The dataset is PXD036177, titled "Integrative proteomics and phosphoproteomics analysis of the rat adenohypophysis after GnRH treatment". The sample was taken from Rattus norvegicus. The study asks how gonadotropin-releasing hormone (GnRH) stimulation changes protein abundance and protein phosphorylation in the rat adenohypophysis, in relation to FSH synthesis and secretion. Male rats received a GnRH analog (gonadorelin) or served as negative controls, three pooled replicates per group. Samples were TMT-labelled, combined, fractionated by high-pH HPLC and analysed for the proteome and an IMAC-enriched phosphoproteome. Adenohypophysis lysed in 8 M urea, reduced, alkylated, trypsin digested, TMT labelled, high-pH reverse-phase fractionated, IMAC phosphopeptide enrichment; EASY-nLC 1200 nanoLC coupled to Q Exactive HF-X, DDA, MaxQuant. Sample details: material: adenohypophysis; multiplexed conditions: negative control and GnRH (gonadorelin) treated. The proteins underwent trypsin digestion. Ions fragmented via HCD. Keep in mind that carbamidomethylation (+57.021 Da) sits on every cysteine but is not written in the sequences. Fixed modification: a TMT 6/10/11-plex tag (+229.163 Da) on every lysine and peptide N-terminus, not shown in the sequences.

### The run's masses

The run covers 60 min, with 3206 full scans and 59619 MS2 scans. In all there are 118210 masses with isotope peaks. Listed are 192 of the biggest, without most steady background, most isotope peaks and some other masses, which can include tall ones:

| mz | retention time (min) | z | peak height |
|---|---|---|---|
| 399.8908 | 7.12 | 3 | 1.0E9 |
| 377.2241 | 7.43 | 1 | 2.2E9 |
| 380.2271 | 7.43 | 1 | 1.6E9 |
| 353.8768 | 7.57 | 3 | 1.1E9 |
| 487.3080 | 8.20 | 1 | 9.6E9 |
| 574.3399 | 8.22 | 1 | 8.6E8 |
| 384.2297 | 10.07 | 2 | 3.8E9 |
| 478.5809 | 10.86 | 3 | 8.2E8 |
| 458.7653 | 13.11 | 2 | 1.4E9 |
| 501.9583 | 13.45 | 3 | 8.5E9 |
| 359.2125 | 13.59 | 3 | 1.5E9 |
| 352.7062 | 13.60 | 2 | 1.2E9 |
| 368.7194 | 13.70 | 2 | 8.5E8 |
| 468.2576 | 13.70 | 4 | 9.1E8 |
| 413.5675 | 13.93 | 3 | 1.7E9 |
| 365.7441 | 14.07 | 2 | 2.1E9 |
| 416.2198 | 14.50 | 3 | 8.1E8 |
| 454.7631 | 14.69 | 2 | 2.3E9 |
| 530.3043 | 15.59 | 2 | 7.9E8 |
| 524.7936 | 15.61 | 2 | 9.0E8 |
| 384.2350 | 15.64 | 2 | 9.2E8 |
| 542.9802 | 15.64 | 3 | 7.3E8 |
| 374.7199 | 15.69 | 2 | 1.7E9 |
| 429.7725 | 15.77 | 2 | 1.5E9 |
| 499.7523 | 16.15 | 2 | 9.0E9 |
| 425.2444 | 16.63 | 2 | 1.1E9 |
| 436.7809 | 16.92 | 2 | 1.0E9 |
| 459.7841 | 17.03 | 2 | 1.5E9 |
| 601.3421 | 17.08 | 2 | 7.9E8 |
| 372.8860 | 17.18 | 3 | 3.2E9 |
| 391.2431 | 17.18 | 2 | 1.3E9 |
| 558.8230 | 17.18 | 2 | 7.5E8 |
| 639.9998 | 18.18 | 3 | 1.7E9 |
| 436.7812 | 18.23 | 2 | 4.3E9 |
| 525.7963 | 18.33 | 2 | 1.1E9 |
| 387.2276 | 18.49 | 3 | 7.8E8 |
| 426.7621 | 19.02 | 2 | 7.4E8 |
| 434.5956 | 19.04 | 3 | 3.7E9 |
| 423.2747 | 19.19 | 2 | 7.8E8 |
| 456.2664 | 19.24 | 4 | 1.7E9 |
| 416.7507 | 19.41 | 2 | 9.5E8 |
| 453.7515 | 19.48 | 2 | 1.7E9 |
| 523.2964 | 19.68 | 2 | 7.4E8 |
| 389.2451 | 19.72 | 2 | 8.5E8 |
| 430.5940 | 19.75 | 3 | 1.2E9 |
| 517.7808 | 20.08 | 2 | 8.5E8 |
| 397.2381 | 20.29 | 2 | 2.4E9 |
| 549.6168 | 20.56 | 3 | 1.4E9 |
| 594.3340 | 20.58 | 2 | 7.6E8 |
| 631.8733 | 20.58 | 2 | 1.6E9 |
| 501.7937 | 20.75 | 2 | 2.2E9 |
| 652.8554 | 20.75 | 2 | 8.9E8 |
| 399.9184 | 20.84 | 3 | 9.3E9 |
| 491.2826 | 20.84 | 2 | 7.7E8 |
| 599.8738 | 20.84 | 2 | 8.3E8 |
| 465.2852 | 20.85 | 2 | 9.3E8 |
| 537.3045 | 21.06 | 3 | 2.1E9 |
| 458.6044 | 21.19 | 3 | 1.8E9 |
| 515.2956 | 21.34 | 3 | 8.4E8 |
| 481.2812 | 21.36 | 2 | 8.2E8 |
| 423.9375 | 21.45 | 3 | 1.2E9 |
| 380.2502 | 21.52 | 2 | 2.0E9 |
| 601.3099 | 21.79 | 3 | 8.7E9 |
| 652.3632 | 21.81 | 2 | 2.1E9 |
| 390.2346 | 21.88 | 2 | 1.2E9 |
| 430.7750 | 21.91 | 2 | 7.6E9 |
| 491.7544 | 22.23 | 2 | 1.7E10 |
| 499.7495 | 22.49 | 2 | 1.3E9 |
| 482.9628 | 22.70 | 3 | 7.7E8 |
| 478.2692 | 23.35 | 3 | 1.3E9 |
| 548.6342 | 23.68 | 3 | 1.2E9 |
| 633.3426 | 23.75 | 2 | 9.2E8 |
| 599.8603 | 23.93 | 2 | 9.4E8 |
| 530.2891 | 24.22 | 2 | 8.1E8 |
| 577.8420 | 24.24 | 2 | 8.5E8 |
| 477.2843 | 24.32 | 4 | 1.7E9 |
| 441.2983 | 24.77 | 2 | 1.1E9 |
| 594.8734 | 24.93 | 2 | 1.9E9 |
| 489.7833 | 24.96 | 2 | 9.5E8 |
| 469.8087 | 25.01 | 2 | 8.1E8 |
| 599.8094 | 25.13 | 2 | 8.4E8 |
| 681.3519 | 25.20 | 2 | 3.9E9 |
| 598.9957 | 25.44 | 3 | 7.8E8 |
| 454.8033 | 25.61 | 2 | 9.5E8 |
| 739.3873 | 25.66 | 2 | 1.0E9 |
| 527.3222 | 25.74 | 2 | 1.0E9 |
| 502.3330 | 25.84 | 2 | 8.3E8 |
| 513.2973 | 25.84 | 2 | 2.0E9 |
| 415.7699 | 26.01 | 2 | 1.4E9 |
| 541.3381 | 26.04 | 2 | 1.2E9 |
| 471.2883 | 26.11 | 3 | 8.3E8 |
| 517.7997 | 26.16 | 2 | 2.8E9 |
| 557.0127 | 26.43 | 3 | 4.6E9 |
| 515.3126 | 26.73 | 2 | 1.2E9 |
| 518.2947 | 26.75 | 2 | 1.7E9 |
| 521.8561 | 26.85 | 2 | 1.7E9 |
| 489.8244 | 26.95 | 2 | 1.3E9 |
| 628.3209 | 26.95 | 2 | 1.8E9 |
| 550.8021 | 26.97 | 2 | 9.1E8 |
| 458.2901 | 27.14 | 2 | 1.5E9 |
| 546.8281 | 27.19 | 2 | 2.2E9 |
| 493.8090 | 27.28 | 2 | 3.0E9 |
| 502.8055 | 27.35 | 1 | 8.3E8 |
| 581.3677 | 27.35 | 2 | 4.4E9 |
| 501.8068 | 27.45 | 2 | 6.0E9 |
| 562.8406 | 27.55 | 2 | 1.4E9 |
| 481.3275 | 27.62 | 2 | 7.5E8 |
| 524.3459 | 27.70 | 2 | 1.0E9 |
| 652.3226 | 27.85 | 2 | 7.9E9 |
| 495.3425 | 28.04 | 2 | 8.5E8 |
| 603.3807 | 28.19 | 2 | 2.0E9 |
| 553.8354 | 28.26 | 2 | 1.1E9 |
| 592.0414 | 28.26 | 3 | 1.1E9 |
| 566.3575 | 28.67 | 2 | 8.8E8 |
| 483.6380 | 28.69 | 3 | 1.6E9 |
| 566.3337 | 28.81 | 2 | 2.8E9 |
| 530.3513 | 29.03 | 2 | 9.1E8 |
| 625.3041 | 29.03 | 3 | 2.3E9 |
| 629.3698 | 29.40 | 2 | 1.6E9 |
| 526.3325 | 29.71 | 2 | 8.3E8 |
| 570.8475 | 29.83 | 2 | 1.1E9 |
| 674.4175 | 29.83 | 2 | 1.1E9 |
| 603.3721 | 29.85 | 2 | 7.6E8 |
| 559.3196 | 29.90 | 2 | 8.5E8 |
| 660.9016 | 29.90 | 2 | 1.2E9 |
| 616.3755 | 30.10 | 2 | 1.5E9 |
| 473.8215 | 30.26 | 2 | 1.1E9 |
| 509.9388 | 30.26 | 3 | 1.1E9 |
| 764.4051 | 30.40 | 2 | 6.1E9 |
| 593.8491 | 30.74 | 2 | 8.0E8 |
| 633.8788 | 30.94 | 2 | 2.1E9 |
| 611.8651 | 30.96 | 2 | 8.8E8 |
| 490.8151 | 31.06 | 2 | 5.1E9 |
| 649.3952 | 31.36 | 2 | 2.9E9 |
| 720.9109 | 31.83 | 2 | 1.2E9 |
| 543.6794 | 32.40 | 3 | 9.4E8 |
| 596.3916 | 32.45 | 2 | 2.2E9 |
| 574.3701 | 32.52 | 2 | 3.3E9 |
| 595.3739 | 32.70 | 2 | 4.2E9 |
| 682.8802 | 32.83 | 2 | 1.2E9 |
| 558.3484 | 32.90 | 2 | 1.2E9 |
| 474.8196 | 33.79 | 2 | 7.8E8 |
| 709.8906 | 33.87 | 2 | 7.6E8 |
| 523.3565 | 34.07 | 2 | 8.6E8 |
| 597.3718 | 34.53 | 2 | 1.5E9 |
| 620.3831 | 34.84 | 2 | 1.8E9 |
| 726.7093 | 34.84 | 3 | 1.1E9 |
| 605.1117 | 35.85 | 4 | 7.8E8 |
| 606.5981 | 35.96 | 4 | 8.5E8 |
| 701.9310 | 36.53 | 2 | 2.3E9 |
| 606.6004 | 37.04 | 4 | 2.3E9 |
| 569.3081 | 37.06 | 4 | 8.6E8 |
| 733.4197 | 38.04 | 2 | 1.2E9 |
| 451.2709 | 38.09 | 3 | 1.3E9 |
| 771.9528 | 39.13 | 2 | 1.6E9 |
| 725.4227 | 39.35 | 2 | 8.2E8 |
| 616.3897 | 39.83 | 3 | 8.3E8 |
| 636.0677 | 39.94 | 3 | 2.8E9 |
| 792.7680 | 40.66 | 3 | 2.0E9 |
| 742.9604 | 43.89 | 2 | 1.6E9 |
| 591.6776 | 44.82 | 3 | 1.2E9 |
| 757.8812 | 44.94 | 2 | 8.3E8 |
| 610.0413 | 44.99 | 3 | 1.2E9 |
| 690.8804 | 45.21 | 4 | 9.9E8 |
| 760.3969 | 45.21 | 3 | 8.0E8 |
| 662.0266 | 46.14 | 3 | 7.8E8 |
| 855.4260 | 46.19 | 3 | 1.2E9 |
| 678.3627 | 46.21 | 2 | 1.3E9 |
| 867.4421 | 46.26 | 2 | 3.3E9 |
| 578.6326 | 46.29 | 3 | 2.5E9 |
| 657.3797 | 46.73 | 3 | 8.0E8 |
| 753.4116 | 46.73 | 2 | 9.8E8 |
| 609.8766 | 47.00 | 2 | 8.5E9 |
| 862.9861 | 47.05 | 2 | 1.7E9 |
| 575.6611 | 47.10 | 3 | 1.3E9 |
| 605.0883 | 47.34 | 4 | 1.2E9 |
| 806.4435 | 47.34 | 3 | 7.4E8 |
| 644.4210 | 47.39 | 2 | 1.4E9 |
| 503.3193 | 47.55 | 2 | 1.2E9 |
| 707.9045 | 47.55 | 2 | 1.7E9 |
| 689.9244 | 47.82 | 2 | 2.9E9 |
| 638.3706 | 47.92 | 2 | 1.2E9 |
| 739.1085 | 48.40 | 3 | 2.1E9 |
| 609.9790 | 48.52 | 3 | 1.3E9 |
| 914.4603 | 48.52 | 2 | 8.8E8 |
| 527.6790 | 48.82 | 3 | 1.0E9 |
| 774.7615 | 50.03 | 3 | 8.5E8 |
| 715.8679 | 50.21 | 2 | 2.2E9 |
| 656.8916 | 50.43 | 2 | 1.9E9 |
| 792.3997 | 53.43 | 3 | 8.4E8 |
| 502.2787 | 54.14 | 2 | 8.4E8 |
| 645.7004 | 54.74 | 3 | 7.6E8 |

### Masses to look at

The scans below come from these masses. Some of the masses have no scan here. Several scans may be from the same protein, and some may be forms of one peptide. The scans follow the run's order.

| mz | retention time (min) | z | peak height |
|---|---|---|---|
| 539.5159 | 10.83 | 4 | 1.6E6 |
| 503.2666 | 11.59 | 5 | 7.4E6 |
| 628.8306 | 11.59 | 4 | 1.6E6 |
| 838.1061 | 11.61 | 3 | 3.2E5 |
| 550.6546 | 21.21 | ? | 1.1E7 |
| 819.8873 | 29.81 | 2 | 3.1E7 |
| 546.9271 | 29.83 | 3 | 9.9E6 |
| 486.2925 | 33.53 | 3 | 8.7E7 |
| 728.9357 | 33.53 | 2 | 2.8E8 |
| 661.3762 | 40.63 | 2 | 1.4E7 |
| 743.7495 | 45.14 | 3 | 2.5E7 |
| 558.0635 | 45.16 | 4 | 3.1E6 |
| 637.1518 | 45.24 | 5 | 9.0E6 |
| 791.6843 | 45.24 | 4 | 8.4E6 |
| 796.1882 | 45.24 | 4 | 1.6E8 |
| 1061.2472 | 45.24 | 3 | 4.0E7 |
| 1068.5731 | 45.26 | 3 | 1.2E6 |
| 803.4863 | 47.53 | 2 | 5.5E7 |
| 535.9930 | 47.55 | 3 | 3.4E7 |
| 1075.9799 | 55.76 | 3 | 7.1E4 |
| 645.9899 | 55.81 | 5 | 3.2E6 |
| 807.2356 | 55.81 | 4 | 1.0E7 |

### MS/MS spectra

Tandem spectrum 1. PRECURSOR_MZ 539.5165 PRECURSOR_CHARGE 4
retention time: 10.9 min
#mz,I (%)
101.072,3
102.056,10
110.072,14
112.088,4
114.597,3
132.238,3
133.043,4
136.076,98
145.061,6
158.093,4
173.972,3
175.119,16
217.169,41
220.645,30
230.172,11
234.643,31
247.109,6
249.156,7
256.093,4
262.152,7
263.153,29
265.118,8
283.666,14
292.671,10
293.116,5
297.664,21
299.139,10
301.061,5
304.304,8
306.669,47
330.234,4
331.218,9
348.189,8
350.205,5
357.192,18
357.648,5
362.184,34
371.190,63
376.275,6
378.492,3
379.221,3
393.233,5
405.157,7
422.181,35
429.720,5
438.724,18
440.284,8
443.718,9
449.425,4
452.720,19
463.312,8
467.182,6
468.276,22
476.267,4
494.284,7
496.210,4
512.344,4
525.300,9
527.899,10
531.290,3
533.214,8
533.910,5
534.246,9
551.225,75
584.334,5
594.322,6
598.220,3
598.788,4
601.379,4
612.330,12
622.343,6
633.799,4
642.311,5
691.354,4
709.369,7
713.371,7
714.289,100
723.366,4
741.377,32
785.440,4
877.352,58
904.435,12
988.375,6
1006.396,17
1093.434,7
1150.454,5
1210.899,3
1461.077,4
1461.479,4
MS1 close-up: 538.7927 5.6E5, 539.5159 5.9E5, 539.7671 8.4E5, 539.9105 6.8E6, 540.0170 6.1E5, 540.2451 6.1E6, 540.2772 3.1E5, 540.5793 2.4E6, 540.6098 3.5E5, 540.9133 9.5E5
Labelled peaks:
- 376.28: y1 +K
- 463.31: y2 +S
- 785.44: y5 +GQH
- 598.79: y8 2+ +NCH
- 642.31: y9 2+ +S
- 393.23: b1 +Y
- 494.28: b2 +T
- 622.34: b3 +Q
- 709.37: b4 +S
- 633.80: y9-NH3 2+
- 476.27: b2-H2O
- 691.35: b4-H2O
- 101.07: imm(Q)
- 110.07: imm(H)
- 133.04: imm(C(cam))
- 136.08: imm(Y)
- 230.17: whole tag
Peptide call: YTQSYSNCHGQHSK (confidence 0.90)
From: Alpha-1-macroglobulin (A1m, Q63041)
Probably mixed in: THGSEYYECSR [z=3] - y1 175.12, y2 262.15, y3 422.18, b2 468.28, b3 525.30, y4 551.23, b4 612.33, y5 714.29, b5 741.38, y6 877.35, b6 904.44, y7 1006.40, y9 1150.45

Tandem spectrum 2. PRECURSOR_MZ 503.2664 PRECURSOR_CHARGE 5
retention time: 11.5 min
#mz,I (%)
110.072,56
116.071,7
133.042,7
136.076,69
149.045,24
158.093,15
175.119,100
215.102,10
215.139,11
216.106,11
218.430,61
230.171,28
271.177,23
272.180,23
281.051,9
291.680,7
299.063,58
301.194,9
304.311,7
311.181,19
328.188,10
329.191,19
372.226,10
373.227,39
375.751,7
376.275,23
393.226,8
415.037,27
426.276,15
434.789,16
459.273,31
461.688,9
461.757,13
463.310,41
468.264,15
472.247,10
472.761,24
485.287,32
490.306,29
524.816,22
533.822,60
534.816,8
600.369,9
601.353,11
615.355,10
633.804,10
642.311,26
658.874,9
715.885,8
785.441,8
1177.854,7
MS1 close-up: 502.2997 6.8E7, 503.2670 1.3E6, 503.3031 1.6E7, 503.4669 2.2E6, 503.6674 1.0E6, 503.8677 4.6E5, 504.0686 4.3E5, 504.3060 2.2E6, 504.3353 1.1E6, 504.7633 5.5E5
Against scan 1, this peptide measures about 357.26 Da heavier. Shared peaks include scan 1's y1, y2, y5 and y9 2+.
Labelled peaks:
- 376.28: y1 +K
- 463.31: y2 +S
- 600.37: y3 +H
- 785.44: y5 +GQ
- 393.23: y5 2+
- 461.76: y6 2+ +H
- 642.31: y9 2+ +SNC
- 375.75: b2 2+ +KY
- 426.28: b3 2+ +T
- 490.31: b4 2+ +Q
- 533.82: b5 2+ +S
- 615.36: b6 2+ +Y
- 658.87: b7 2+ +S
- 715.89: b8 2+ +N
- 291.68: y3-H2O 2+
- 633.80: y9-NH3 2+
- 524.82: b5-H2O 2+
- 110.07: imm(H)
- 133.04: imm(C(cam))
- 136.08: imm(Y)
- 230.17: whole tag
Peptide call: KYTQSYSNCHGQHSK (confidence 0.99)
From: Alpha-1-macroglobulin (A1m, Q63041)

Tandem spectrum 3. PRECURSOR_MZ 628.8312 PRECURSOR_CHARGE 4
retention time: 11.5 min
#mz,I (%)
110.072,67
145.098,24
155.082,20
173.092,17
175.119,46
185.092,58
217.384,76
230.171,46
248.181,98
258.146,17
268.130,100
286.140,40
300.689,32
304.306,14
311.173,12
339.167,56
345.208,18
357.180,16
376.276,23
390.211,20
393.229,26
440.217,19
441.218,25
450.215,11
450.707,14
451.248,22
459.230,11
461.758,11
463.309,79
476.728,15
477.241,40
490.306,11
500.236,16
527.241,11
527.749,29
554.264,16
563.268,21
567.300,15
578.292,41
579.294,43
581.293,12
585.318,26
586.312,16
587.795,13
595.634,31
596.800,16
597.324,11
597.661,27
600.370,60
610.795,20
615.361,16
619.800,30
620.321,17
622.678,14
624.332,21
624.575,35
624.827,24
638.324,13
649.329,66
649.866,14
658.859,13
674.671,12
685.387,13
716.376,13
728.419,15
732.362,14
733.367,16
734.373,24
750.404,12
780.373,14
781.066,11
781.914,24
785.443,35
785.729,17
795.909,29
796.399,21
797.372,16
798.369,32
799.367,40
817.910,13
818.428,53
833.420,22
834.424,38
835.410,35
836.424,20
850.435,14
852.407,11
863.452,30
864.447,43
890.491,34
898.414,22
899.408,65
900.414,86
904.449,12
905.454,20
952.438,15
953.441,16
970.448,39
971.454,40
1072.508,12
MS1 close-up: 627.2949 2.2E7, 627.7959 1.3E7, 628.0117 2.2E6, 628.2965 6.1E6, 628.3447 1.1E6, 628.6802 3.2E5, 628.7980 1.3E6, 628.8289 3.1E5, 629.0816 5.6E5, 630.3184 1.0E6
The same neutral mass as scan 2, in a different charge state and at about the same time. Shared peaks include that scan's b6 2+, b7 2+, y1, y2, y3, y5, y5 2+ and y6 2+.
Labelled peaks:
- 376.28: y1 +K
- 463.31: y2 +S
- 600.37: y3 +H
- 300.69: y3 2+
- 728.42: y4 +Q
- 785.44: y5 +G
- 393.23: y5 2+
- 461.76: y6 2+ +H
- 490.31: b4 2+
- 615.36: b6 2+ +SY
- 658.86: b7 2+ +S
- 795.91: b9 2+ +NC
- 864.45: b10 2+ +H
- 595.63: b11 3+ +G
- 638.32: b12 3+ +Q
- 649.87: b7-H2O 2+
- 624.33: precursor-H2O 4+
- 624.58: precursor-NH3 4+
- 110.07: imm(H)
- 230.17: whole tag
- 624.83: precursor-NH3 4+ M+1
Peptide call: KYTQSYSNCHGQHSK (confidence 0.99)
From: Alpha-1-macroglobulin (A1m, Q63041)

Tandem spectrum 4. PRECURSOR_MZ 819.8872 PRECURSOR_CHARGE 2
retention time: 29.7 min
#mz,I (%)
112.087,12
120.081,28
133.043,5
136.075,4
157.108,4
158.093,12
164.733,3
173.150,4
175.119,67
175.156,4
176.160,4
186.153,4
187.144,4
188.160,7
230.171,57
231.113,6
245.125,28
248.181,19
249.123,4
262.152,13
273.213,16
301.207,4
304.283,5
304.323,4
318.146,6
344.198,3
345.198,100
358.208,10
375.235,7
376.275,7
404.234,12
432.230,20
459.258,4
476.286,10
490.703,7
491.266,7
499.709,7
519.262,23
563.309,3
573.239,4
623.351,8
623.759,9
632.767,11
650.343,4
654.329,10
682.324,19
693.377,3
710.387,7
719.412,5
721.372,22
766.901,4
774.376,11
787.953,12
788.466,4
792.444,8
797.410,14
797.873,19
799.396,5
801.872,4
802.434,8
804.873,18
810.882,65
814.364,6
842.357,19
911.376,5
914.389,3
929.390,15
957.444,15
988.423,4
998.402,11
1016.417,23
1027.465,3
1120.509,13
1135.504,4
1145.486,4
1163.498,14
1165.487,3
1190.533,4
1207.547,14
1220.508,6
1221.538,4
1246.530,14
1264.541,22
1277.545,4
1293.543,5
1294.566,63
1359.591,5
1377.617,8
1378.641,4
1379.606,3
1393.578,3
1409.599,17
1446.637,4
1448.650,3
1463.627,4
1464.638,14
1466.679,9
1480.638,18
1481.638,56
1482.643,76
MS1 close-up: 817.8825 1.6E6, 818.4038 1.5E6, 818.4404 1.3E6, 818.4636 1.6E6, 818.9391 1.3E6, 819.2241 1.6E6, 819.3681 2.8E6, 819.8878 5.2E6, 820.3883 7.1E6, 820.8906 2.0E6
Labelled peaks:
- 175.12: y1 +R
- 262.15: y2 +S
- 375.24: y3 +I
- 476.29: y4 +T
- 623.35: y5 +F
- 710.39: y6 +S
- 797.41: y7 +S
- 957.44: y8 +C
- 1120.51: y9 +Y
- 1207.55: y10 +S
- 1294.57: y11 +S
- 345.20: b1 +D
- 432.23: b2 +S
- 519.26: b3 +S
- 682.32: b4 +Y
- 842.36: b5 +C
- 929.39: b6 +S
- 1016.42: b7 +S
- 1163.50: b8 +F
- 1264.54: b9 +T
- 1377.62: b10 +I
- 1464.64: b11 +S
- 157.11: y1-H2O
- 158.09: y1-NH3
- 245.13: y2-NH3
- 358.21: y3-NH3
- 459.26: y4-NH3
- 1190.53: y10-NH3
- 1277.55: y11-NH3
- 911.38: b6-H2O
- 998.40: b7-H2O
- 1145.49: b8-H2O
- 1246.53: b9-H2O
- 1359.59: b10-H2O
- 1446.64: b11-H2O
- 404.23: a2
- 491.27: a3
- 654.33: a4
- 814.36: a5
- 988.42: a7
- 810.88: precursor-H2O 2+
- 231.11: FT-H2O internal
- 249.12: FT internal
- 112.09: imm(R-NH3)
- 120.08: imm(F)
- 133.04: imm(C(cam))
- 136.08: imm(Y)
- 230.17: whole tag
Peptide call: DSSYCSSFTISR (confidence 0.99)
From: Alpha-1-macroglobulin (A1m, Q63041)

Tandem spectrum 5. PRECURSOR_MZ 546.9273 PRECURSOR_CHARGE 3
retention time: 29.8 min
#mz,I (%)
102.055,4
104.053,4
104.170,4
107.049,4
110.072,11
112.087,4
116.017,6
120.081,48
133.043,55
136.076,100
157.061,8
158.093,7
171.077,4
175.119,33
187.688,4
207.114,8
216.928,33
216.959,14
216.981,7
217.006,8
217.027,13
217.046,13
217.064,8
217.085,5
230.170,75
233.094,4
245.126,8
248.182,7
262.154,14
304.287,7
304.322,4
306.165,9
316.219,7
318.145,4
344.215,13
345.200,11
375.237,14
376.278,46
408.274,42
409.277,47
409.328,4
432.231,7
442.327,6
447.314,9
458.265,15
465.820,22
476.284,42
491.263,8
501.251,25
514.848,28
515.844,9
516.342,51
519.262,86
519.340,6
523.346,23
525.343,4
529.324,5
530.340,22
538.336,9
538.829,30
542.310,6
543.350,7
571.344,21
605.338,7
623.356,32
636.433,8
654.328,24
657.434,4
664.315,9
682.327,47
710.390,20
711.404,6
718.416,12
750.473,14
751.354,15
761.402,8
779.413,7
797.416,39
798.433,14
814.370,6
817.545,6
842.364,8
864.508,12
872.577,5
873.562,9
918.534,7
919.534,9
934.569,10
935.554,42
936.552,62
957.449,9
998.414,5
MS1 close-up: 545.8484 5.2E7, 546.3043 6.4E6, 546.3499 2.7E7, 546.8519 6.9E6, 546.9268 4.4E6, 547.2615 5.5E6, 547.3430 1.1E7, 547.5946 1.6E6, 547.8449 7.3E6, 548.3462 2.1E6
Same neutral mass as scan 4, in a different charge state and at about the same time. Shared peaks include scan 4's y1, y2, y3, y4, y5, y6, y7 and y8.
Labelled peaks:
- 175.12: y1 +R
- 262.15: y2 +S
- 375.24: y3 +I
- 476.28: y4 +T
- 623.36: y5 +F
- 710.39: y6 +S
- 797.42: y7 +S
- 957.45: y8 +C
- 345.20: b1 +D
- 432.23: b2 +S
- 519.26: b3 +S
- 682.33: b4 +Y
- 842.36: b5 +C
- 158.09: y1-NH3
- 245.13: y2-NH3
- 605.34: y5-H2O
- 779.41: y7-H2O
- 501.25: b3-H2O
- 664.32: b4-H2O
- 998.41: b7-H2O
- 491.26: a3
- 654.33: a4
- 112.09: imm(R-NH3)
- 120.08: imm(F)
- 133.04: imm(C(cam))
- 136.08: imm(Y)
- 230.17: whole tag
Peptide call: DSSYCSSFTISR (confidence 0.99)
From: Alpha-1-macroglobulin (A1m, Q63041)

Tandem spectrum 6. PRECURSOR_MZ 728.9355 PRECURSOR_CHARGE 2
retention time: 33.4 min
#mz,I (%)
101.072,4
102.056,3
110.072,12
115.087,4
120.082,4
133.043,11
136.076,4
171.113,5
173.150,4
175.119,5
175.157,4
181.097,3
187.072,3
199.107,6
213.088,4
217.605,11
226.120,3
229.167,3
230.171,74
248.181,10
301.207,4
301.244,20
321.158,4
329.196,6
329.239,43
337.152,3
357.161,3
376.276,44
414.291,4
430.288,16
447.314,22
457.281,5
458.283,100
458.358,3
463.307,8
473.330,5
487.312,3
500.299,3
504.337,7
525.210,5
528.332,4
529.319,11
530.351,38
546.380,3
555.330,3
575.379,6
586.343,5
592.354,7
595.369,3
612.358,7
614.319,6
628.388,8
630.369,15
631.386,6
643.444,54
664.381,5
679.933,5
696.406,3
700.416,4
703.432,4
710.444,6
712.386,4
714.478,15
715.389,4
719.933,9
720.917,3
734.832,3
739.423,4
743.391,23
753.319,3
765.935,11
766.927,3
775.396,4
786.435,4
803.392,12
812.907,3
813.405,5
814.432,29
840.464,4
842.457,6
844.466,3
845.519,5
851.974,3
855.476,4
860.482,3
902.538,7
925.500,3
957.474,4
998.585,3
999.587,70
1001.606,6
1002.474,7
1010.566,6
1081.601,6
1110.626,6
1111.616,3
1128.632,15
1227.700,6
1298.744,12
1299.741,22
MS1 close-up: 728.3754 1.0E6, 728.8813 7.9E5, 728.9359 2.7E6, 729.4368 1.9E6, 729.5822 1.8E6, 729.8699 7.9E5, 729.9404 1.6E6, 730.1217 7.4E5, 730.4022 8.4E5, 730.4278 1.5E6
Labelled peaks:
- 376.28: y1 +K
- 447.31: y2 +A
- 546.38: y3 +V
- 643.44: y4 +P
- 714.48: y5 +A
- 845.52: y6 +M
- 902.54: y7 +G
- 999.59: y8 +P
- 500.30: y8 2+
- 1128.63: y9 +E
- 329.24: b1 +V
- 458.28: b2 +E
- 555.33: b3 +P
- 612.36: b4 +G
- 743.39: b5 +M
- 814.43: b6 +A
- 1010.57: b8 +PV
- 1081.60: b9 +A
- 1110.63: y9-H2O
- 1111.62: y9-NH3
- 301.24: a1
- 430.29: a2
- 719.93: precursor-H2O 2+
- 171.11: VA internal
- 357.16: PGMA internal
- 102.06: imm(E)
- 230.17: whole tag
Peptide call: VEPGMAPVAK (confidence 0.99)
From: Alpha-1-macroglobulin (A1m, Q63041)

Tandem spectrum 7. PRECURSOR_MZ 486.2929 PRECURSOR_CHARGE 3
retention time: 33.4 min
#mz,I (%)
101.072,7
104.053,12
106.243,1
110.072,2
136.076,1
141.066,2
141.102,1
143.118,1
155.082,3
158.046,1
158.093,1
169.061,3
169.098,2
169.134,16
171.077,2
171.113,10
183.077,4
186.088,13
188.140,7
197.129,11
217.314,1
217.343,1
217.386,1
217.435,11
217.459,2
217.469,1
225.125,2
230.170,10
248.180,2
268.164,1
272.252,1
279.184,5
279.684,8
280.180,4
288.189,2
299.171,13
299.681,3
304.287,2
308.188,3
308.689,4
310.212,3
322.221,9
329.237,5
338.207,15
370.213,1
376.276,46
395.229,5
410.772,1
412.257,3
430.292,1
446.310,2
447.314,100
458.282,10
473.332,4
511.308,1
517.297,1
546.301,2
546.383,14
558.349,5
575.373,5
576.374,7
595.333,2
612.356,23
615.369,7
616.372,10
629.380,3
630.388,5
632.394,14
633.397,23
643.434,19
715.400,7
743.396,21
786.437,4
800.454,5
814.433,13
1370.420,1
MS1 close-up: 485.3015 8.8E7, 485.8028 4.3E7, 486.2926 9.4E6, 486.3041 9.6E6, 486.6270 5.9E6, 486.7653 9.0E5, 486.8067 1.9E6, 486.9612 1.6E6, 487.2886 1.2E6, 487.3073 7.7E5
The same neutral mass as scan 6, in a different charge state and at about the same time. Recurring here: that scan's b2, b4, b5, b6, y1, y2, y3 and y4.
Labelled peaks:
- 376.28: y1 +K
- 447.31: y2 +A
- 546.38: y3 +V
- 643.43: y4 +P
- 322.22: y4 2+
- 329.24: b1 +V
- 458.28: b2 +E
- 612.36: b4 +PG
- 743.40: b5 +M
- 814.43: b6 +A
- 715.40: a5
- 786.44: a6
- 141.10: AP-CO internal
- 143.12: VA-CO internal
- 155.08: PG internal
- 169.10: AP internal
- 169.13: PV-CO internal
- 171.11: VA internal
- 197.13: PV internal
- 268.16: APV internal
- 104.05: imm(M)
- 230.17: whole tag
Peptide call: VEPGMAPVAK (confidence 0.99)
From: Alpha-1-macroglobulin (A1m, Q63041)

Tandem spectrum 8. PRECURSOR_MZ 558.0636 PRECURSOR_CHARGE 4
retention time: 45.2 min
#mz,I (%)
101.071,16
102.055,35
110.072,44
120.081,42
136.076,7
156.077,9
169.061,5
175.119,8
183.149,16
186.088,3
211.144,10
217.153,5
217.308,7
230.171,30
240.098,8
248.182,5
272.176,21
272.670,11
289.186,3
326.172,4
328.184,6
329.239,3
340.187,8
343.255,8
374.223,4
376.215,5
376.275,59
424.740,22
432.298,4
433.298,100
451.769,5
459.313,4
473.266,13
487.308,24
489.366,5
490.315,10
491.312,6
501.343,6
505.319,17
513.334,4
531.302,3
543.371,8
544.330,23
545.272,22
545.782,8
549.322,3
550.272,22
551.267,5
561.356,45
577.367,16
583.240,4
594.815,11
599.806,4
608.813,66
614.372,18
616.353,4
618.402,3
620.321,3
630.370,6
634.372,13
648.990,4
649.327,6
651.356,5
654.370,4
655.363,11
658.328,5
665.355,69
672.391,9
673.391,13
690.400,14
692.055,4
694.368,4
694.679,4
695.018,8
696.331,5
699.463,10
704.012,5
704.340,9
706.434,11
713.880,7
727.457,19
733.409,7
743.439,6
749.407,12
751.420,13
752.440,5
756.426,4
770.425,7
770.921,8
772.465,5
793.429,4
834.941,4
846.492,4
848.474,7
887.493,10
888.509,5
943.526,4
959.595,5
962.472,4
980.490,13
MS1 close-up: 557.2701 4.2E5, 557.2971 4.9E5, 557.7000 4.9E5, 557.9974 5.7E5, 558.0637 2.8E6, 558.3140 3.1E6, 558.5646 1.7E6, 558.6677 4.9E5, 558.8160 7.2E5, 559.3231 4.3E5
Labelled peaks:
- 376.28: y1 +K
- 433.30: y2 +G
- 217.15: y2 2+
- 561.36: y3 +Q
- 690.40: y4 +E
- 374.22: b2 +GS
- 487.31: b3 +I
- 634.37: b4 +F
- 749.41: b5 +N(+0.98)
- 980.49: b8 +SGS
- 608.81: b10 2+ +HV
- 665.36: b11 2+ +L
- 713.88: b12 2+ +P
- 770.43: b13 2+ +L
- 834.94: b14 2+ +E
- 544.33: y3-NH3
- 272.67: y3-NH3 2+
- 672.39: y4-H2O
- 962.47: b8-H2O
- 550.27: b9-H2O 2+
- 599.81: b10-H2O 2+
- 459.31: a3
- 183.15: LP-CO internal
- 186.09: QG internal
- 211.14: LP internal
- 340.19: PLE internal
- 101.07: imm(Q)
- 102.06: imm(E)
- 110.07: imm(H)
- 120.08: imm(F)
- 230.17: whole tag
- 770.92: b13 2+ M+1
Peptide call: GSIFN(+0.98)SGSHVLPLEQGK (confidence 0.99)
From: Alpha-1-macroglobulin (A1m, Q63041)

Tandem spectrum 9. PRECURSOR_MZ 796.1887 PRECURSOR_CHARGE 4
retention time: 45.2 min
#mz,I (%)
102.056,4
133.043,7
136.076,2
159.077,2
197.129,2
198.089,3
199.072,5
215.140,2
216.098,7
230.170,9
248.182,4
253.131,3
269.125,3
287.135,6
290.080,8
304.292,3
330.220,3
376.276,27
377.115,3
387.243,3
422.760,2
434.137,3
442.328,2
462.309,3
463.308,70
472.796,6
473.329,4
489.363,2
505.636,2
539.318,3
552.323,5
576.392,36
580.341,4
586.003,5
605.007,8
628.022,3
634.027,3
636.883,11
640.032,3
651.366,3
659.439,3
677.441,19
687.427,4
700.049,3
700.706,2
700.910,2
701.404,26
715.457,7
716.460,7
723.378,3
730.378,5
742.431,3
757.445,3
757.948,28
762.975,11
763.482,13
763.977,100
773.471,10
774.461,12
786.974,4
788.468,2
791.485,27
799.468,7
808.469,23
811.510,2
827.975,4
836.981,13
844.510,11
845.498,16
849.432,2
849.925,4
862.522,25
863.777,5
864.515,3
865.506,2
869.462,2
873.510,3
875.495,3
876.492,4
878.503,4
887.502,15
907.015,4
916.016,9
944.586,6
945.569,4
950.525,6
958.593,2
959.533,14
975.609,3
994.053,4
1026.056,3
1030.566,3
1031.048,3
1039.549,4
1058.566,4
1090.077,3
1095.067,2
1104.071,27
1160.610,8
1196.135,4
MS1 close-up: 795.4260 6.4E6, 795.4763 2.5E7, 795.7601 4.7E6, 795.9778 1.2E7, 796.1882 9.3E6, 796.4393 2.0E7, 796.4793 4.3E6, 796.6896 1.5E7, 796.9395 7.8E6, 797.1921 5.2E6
Labelled peaks:
- 376.28: y1 +K
- 463.31: y2 +S
- 576.39: y3 +L
- 677.44: y4 +T
- 791.49: y5 +N
- 862.52: y6 +A
- 975.61: y7 +I
- 944.59: b4
- 472.80: b4 2+
- 580.34: b7 2+ +GTG
- 636.88: b8 2+ +I
- 701.40: b9 2+ +E
- 757.95: b10 2+ +L
- 808.47: b11 2+ +T
- 836.98: b12 2+ +G
- 887.50: b13 2+ +T
- 916.02: b14 2+ +G
- 959.53: b15 2+ +S
- 1039.55: b16 2+ +C
- 1104.07: b17 2+ +E
- 1160.61: b18 2+ +I
- 1196.14: b19 2+ +A
- 330.22: y4-H2O 2+
- 773.47: y5-H2O
- 774.46: y5-NH3
- 387.24: y5-H2O 2+
- 844.51: y6-H2O
- 845.50: y6-NH3
- 422.76: y6-H2O 2+
- 799.47: b11-H2O 2+
- 827.98: b12-H2O 2+
- 878.50: b13-H2O 2+
- 907.02: b14-H2O 2+
- 950.53: b15-H2O 2+
- 1095.07: b17-H2O 2+
- 159.08: GT internal
- 197.13: LT-H2O internal
- 198.09: NT-H2O internal
- 215.14: LT internal
- 216.10: NT internal
- 269.13: ANT-H2O internal
- 287.14: ANT internal
- 290.08: CE internal
- 377.12: SCE internal
- 434.14: GSCE internal
- 102.06: imm(E)
- 133.04: imm(C(cam))
- 230.17: whole tag
Peptide call: IKEDGTGIELTGTGSCEIANTLSK (confidence 0.99)
From: Alpha-1-macroglobulin (A1m, Q63041)

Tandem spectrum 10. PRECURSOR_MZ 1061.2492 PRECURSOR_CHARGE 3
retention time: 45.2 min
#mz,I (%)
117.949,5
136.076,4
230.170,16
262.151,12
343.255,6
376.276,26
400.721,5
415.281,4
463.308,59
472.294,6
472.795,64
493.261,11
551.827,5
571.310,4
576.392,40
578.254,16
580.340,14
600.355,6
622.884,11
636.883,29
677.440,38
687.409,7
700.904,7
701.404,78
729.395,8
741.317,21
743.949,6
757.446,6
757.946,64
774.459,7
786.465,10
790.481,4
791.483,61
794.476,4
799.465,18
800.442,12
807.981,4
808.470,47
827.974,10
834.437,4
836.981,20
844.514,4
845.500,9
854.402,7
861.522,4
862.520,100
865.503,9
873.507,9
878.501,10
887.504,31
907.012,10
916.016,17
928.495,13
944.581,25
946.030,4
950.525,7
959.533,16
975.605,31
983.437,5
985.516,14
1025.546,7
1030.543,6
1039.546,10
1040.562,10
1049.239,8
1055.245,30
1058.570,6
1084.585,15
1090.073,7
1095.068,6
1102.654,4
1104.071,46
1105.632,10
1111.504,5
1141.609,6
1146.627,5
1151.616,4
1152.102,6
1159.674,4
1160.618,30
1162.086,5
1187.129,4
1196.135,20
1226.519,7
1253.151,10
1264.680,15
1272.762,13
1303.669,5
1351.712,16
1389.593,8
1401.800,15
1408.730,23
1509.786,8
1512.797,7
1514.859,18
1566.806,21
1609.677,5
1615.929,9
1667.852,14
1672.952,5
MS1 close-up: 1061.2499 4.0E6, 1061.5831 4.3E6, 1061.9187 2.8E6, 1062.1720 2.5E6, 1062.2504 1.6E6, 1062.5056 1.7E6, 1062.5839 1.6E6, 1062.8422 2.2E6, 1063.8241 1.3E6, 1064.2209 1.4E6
The same neutral mass as scan 9, in a different charge state and at about the same time. Shared peaks include scan 9's b19 2+, y1, y2, y3, y4, y5, y6 and y7.
Labelled peaks:
- 376.28: y1 +K
- 463.31: y2 +S
- 576.39: y3 +L
- 677.44: y4 +T
- 791.48: y5 +N
- 862.52: y6 +A
- 975.61: y7 +I
- 1264.68: y9 +CE
- 1351.71: y10 +S
- 1408.73: y11 +G
- 1509.79: y12 +T
- 1566.81: y13 +G
- 1667.85: y14 +T
- 343.26: b1 +I
- 415.28: b3 2+ +KE
- 944.58: b4 +D
- 472.80: b4 2+
- 1102.65: b6 +GT
- 551.83: b6 2+
- 1159.67: b7 +G
- 580.34: b7 2+
- 1272.76: b8 +I
- 636.88: b8 2+
- 1401.80: b9 +E
- 701.40: b9 2+
- 757.95: b10 2+ +L
- 1615.93: b11 +T
- 808.47: b11 2+
- 1672.95: b12 +G
- 836.98: b12 2+
- 887.50: b13 2+ +T
- 916.02: b14 2+ +G
- 959.53: b15 2+ +S
- 1039.55: b16 2+ +C
- 1104.07: b17 2+ +E
- 1160.62: b18 2+ +I
- 1196.14: b19 2+ +A
- 1253.15: b20 2+ +N
- 1303.67: b21 2+ +T
- 774.46: y5-NH3
- 844.51: y6-H2O
- 845.50: y6-NH3
- 799.47: b11-H2O 2+
- 827.97: b12-H2O 2+
- 878.50: b13-H2O 2+
- 907.01: b14-H2O 2+
- 950.53: b15-H2O 2+
- 1030.54: b16-H2O 2+
- 1095.07: b17-H2O 2+
- 1151.62: b18-H2O 2+
- 1152.10: b18-NH3 2+
- 1187.13: b19-H2O 2+
- 1055.25: precursor-H2O 3+
- 230.17: whole tag
Peptide call: IKEDGTGIELTGTGSCEIANTLSK (confidence 0.99)
From: Alpha-1-macroglobulin (A1m, Q63041)

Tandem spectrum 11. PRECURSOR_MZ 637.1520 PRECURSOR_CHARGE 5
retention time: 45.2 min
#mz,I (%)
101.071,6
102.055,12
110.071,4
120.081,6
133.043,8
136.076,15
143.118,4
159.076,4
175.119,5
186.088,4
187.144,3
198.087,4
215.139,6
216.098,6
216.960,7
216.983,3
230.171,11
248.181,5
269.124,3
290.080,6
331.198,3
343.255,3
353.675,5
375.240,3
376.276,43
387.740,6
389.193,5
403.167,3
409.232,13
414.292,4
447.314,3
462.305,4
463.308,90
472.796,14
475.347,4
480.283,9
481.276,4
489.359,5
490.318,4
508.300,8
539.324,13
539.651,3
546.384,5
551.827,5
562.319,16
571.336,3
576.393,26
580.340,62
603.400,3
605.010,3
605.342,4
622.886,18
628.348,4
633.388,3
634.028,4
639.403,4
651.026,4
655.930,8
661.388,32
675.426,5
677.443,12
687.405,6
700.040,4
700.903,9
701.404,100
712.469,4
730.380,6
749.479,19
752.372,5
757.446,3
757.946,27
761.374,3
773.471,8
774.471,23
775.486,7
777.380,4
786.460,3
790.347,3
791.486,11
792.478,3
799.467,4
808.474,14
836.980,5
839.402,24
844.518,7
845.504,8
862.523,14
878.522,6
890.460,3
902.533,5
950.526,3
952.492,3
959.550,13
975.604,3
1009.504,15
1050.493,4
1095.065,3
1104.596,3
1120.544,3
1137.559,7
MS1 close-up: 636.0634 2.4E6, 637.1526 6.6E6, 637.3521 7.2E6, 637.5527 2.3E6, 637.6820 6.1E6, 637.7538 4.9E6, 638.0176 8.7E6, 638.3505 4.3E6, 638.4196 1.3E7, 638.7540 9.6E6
Same neutral mass as scan 9, at another charge and at about the same time. Shared peaks include scan 9's b12 2+, y1, y2, y3, y4, y5, y6 and y7.
Labelled peaks:
- 376.28: y1 +K
- 463.31: y2 +S
- 576.39: y3 +L
- 677.44: y4 +T
- 791.49: y5 +N
- 862.52: y6 +A
- 975.60: y7 +I
- 343.26: b1 +I
- 472.80: b4 2+ +KED
- 551.83: b6 2+ +GT
- 580.34: b7 2+ +G
- 701.40: b9 2+ +IE
- 757.95: b10 2+ +L
- 808.47: b11 2+ +T
- 836.98: b12 2+ +G
- 773.47: y5-H2O
- 844.52: y6-H2O
- 571.34: b7-H2O 2+
- 799.47: b11-H2O 2+
- 950.53: b15-H2O 2+
- 1095.07: b17-H2O 2+
- 159.08: GT internal
- 186.09: AN internal
- 187.14: LT-CO internal
- 198.09: NT-H2O internal
- 215.14: LT internal
- 216.10: NT internal
- 290.08: CE internal
- 403.17: CEI internal
- 102.06: imm(E)
- 133.04: imm(C(cam))
- 230.17: whole tag
Peptide call: IKEDGTGIELTGTGSCEIANTLSK (confidence 0.99)
From: Alpha-1-macroglobulin (A1m, Q63041)
Probably mixed in: GFQVLQGISEDVPHR [z=3] - y1 175.12, y3 409.23, y4 508.30, b3 562.32, b4 661.39, y6 752.37, b5 774.47, y7 839.40, b6 902.53, y8 952.49, b7 959.55, y9 1009.50, y10 1137.56

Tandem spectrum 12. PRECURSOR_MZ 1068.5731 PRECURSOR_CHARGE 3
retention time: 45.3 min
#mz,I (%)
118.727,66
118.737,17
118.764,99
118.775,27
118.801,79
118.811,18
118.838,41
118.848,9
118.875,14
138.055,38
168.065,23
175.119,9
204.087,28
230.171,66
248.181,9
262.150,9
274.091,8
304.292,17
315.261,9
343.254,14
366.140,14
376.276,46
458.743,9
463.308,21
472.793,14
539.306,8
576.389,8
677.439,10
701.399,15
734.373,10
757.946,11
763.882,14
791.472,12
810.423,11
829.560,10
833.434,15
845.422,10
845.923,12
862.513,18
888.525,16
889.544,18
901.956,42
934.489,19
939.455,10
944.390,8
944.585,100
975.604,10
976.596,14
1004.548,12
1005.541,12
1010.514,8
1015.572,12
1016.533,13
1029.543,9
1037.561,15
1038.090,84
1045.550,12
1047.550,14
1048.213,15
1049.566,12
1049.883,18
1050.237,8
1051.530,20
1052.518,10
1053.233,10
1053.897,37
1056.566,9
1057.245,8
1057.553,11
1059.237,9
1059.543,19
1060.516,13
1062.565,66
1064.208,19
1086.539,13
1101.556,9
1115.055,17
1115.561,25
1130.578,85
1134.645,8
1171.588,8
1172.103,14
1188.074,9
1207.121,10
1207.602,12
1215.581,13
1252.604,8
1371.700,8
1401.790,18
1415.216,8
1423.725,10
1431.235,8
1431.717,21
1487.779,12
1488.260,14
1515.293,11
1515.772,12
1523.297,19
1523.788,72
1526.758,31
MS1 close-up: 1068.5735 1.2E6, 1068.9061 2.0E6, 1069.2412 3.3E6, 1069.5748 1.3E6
Relative to scan 10, this peptide measures about 21.97 Da heavier. Recurring here: that scan's b10 2+, y1, y2, y3, y4, y5, y6 and y7. Moved by the same mass, divided by the ion's charge: scan 10's b17 2+ to 1115.06, b18 2+ to 1171.59, b19 2+ to 1207.12.
Labelled peaks:
- 376.28: y1 +K
- 463.31: y2 +S
- 576.39: y3 +L
- 677.44: y4 +T
- 791.47: y5 +N
- 862.51: y6 +A
- 975.60: y7 +I
- 845.42: y14 2+
- 901.96: y15 2+ +L
- 1051.53: y18 2+ +GIE
- 1130.58: y20 2+ +GT
- 1188.07: y21 2+ +D
- 1252.60: y22 2+ +E
- 1431.24: y23 2+ +K
- 343.25: b1 +I
- 829.56: b3 +KE
- 944.59: b4 +D
- 472.79: b4 2+
- 1401.79: b9
- 701.40: b9 2+
- 757.95: b10 2+ +L
- 1115.06: b17 2+
- 1171.59: b18 2+ +I
- 1207.12: b19 2+ +A
- 315.26: a1
- 1062.57: precursor-H2O 3+
- 230.17: whole tag
- 845.92: y14 2+ M+1
- 1115.56: b17 2+ M+1
Peptide call: IKEDGTGIELTGTGSCEIANTLSK plus a sodium ion in place of a proton (+21.982 Da), site not determined (confidence 0.90)
From: Alpha-1-macroglobulin (A1m, Q63041)

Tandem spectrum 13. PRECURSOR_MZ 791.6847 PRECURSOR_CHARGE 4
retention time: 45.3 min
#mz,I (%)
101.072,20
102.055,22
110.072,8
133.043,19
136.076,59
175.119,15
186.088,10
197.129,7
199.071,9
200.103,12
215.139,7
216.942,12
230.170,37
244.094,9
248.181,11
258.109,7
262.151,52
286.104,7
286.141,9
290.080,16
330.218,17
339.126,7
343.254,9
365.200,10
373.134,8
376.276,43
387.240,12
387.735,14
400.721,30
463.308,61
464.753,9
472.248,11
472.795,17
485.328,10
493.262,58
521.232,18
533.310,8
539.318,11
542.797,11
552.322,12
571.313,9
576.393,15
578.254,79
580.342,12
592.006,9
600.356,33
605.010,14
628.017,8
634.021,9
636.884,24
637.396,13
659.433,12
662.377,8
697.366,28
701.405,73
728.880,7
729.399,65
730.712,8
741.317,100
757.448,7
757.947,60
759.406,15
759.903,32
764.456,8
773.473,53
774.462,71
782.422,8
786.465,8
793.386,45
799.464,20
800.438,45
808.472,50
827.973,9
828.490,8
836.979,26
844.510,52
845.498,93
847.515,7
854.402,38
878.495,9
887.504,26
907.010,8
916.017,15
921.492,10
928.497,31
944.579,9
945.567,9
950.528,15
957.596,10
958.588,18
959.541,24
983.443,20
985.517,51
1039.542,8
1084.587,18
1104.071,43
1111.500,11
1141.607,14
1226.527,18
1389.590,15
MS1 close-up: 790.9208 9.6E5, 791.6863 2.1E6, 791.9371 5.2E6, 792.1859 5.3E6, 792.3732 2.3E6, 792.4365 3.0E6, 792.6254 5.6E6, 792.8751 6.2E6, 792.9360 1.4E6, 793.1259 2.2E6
Relative to scan 11, this peptide measures about 18.01 Da lighter. Recurring here: scan 11's b7 2+, b9 2+, b10 2+, b11 2+, b12 2+, y1, y2 and y3. Shifted by that mass: scan 11's y4 to 659.43, y5 to 773.47, y6 to 844.51, y7 to 957.60.
Labelled peaks:
- 376.28: y1 +K
- 463.31: y2 +S
- 576.39: y3 +L
- 659.43: y4 +T(-18.01)
- 330.22: y4 2+
- 773.47: y5 +N
- 387.24: y5 2+
- 844.51: y6 +A
- 957.60: y7 +I
- 343.25: b1 +I
- 944.58: b4 +KED
- 472.80: b4 2+
- 580.34: b7 2+ +GTG
- 636.88: b8 2+ +I
- 701.41: b9 2+ +E
- 757.95: b10 2+ +L
- 808.47: b11 2+ +T
- 836.98: b12 2+ +G
- 887.50: b13 2+ +T
- 916.02: b14 2+ +G
- 959.54: b15 2+ +S
- 1039.54: b16 2+ +C
- 1104.07: b17 2+ +E
- 799.46: b11-H2O 2+
- 827.97: b12-H2O 2+
- 878.50: b13-H2O 2+
- 907.01: b14-H2O 2+
- 950.53: b15-H2O 2+
- 102.06: imm(E)
- 133.04: imm(C(cam))
- 230.17: whole tag
Peptide call: IKEDGTGIELTGTGSCEIANT(-18.01)LSK (confidence 0.90)
From: Alpha-1-macroglobulin (A1m, Q63041)

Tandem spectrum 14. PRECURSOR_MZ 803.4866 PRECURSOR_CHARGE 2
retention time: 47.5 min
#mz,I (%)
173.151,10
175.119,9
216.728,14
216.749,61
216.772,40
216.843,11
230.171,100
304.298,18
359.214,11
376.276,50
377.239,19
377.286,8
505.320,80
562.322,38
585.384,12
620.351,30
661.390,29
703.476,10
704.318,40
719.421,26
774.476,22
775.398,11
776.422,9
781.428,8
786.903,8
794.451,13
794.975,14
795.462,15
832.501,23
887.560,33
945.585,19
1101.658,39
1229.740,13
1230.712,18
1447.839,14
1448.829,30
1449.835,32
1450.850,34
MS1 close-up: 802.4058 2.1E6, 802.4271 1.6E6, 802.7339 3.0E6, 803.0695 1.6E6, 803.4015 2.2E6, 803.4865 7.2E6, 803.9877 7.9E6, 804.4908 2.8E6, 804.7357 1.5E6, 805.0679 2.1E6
Labelled peaks:
- 376.28: y1 +K
- 505.32: y2 +E
- 620.35: y3 +D
- 719.42: y4 +V
- 832.50: y5 +L
- 945.59: y6 +L
- 1229.74: y9 +GQV
- 377.24: b1 +F
- 562.32: b3 +GQ
- 661.39: b4 +V
- 774.48: b5 +L
- 887.56: b6 +L
- 1101.66: b8 +VD
- 1230.71: b9 +E
- 794.98: precursor-NH3 2+
- 230.17: whole tag
Peptide call: FGQVLLVDEK (confidence 0.99)
From: Alpha-1-macroglobulin (A1m, Q63041)

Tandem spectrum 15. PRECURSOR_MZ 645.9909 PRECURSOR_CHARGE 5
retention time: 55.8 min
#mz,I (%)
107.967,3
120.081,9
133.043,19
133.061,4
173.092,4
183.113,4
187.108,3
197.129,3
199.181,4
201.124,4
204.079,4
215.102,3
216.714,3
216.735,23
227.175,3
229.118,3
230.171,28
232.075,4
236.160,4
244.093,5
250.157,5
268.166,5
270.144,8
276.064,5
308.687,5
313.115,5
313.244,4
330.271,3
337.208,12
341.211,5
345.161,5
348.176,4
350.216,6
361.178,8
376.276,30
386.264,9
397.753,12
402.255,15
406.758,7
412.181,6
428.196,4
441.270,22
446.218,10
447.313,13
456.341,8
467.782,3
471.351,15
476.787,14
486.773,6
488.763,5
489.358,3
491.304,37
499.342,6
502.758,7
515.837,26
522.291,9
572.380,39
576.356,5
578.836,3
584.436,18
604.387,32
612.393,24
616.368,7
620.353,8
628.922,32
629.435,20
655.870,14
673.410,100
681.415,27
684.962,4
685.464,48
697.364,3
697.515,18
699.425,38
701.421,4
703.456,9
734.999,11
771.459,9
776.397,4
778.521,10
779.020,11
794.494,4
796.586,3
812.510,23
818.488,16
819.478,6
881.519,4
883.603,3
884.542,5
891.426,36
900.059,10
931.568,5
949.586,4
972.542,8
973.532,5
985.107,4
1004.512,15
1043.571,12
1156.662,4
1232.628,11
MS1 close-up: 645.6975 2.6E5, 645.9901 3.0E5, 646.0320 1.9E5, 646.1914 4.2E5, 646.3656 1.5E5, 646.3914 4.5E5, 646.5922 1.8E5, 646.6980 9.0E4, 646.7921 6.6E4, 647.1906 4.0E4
Labelled peaks:
- 376.28: y1 +K
- 447.31: y2 +A
- 576.36: y3 +E
- 673.41: y4 +P
- 337.21: y4 2+
- 515.84: y5 2+ +K
- 572.38: y6 2+ +L
- 628.92: y7 2+ +L
- 685.46: y8 2+ +L
- 735.00: y9 2+ +V
- 778.52: y10 2+ +S
- 900.06: y12 2+ +DQ
- 949.59: y13 2+ +V
- 985.11: y14 2+ +A
- 402.26: b2 +AT
- 612.39: b4 +PL
- 699.43: b5 +S
- 812.51: b6 +L
- 972.54: b7 +C
- 1043.57: b8 +A
- 1156.66: b9 +L
- 681.42: b5-H2O
- 794.49: b6-H2O
- 173.09: TA internal
- 183.11: LS-H2O internal
- 187.11: SV internal
- 199.18: LL-CO internal
- 201.12: LS internal
- 204.08: CA-CO internal
- 215.10: VD internal
- 227.18: LL internal
- 232.08: CA internal
- 244.09: DQ internal
- 345.16: LCA internal
- 471.35: LK internal
- 584.44: LLK internal
- 697.52: LLLK internal
- 133.04: imm(C(cam))
- 230.17: whole tag
- 779.02: y10 2+ M+1
Peptide call: ATPLSLCALTAVDQSVLLLKPEAK (confidence 0.99)
From: Alpha-1-macroglobulin (A1m, Q63041)
Probably mixed in: LICCDILDVLDK [z=3] - b2 456.34, y2 491.30, y3 604.39, b3 616.37, y4 703.46, b4 776.40, y5 818.49, b5 891.43, y6 931.57, b6 1004.51, b8 1232.63

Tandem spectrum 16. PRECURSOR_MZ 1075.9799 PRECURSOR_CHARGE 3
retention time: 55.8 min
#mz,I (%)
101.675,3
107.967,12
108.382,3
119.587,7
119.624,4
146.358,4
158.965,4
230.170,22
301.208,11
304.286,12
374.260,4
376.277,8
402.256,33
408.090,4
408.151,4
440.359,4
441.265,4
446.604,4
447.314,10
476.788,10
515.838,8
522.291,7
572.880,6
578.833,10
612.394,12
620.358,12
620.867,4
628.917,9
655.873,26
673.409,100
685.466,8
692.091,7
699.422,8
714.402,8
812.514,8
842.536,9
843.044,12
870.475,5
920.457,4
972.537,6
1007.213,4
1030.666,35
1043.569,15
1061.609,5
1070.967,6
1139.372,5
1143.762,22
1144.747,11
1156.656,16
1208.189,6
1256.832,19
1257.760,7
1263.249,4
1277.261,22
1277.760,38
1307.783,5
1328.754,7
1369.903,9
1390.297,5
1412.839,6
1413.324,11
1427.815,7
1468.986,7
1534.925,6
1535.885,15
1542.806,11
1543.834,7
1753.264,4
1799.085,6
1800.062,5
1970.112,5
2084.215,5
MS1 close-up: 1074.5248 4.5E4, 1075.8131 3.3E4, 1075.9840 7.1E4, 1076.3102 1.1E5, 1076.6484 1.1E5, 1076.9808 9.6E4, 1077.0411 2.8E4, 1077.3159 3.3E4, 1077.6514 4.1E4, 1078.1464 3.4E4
The same neutral mass as scan 15, in a different charge state and at about the same time. Shared peaks include scan 15's b8, b9, y1, y2, y4, y5 2+, y7 2+ and y8 2+.
Labelled peaks:
- 376.28: y1 +K
- 447.31: y2 +A
- 673.41: y4 +PE
- 1030.67: y5 +K
- 515.84: y5 2+
- 1143.76: y6 +L
- 1256.83: y7 +L
- 628.92: y7 2+
- 1369.90: y8 +L
- 685.47: y8 2+
- 1468.99: y9 +V
- 842.54: y11 2+ +QS
- 1799.09: y12 +D
- 1307.78: y20 2+
- 1412.84: y22 2+ +PL
- 301.21: b1 +A
- 402.26: b2 +T
- 612.39: b4 +PL
- 699.42: b5 +S
- 812.51: b6 +L
- 972.54: b7 +C
- 1043.57: b8 +A
- 1156.66: b9 +L
- 1328.75: b11 +TA
- 1427.82: b12 +V
- 1970.11: b17
- 1277.26: b20 2+ +LLK
- 1390.30: b22 2+ +PE
- 374.26: a2
- 230.17: whole tag
- 843.04: y11 2+ M+1
- 1277.76: b20 2+ M+1
Peptide call: ATPLSLCALTAVDQSVLLLKPEAK (confidence 0.99)
From: Alpha-1-macroglobulin (A1m, Q63041)

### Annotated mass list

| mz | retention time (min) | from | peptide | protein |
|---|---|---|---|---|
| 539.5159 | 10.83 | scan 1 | YTQSYSNCHGQHSK | A1m |
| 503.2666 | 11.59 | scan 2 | KYTQSYSNCHGQHSK | A1m |
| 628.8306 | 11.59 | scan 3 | KYTQSYSNCHGQHSK | A1m |
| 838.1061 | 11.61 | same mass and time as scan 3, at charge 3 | KYTQSYSNCHGQHSK | A1m |
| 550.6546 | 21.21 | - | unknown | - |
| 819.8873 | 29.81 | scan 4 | DSSYCSSFTISR | A1m |
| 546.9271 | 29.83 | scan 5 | DSSYCSSFTISR | A1m |
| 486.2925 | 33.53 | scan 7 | VEPGMAPVAK | A1m |
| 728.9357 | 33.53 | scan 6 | VEPGMAPVAK | A1m |
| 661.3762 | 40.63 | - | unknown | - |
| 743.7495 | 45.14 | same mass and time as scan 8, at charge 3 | GSIFN(+0.98)SGSHVLPLEQGK | A1m |
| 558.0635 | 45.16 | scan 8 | GSIFN(+0.98)SGSHVLPLEQGK | A1m |
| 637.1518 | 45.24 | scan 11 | IKEDGTGIELTGTGSCEIANTLSK | A1m |
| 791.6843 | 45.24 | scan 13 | IKEDGTGIELTGTGSCEIANT(-18.01)LSK | A1m |
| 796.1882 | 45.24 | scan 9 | IKEDGTGIELTGTGSCEIANTLSK | A1m |
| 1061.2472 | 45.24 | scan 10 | IKEDGTGIELTGTGSCEIANTLSK | A1m |
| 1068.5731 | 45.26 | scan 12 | IKEDGTGIELTGTGSCEIANTLSK plus a sodium ion in place of a proton (+21.982 Da), site not determined | A1m |
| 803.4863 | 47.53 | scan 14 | FGQVLLVDEK | A1m |
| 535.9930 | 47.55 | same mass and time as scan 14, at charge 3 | FGQVLLVDEK | A1m |
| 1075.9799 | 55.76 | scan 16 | ATPLSLCALTAVDQSVLLLKPEAK | A1m |
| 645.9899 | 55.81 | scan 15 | ATPLSLCALTAVDQSVLLLKPEAK | A1m |
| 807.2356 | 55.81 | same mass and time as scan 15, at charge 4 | ATPLSLCALTAVDQSVLLLKPEAK | A1m |

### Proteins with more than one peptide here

- Scans 1, 2, 3, 4, 5, 6, 7, 8, 9, 10, 11, 12, 13, 14, 15 and 16: 8 peptides of Alpha-1-macroglobulin (A1m, Q63041). These scans cover residues 82-93, 269-283, 325-348, 365-374, 502-518, 529-538 and 588-611 of its 1500 residues.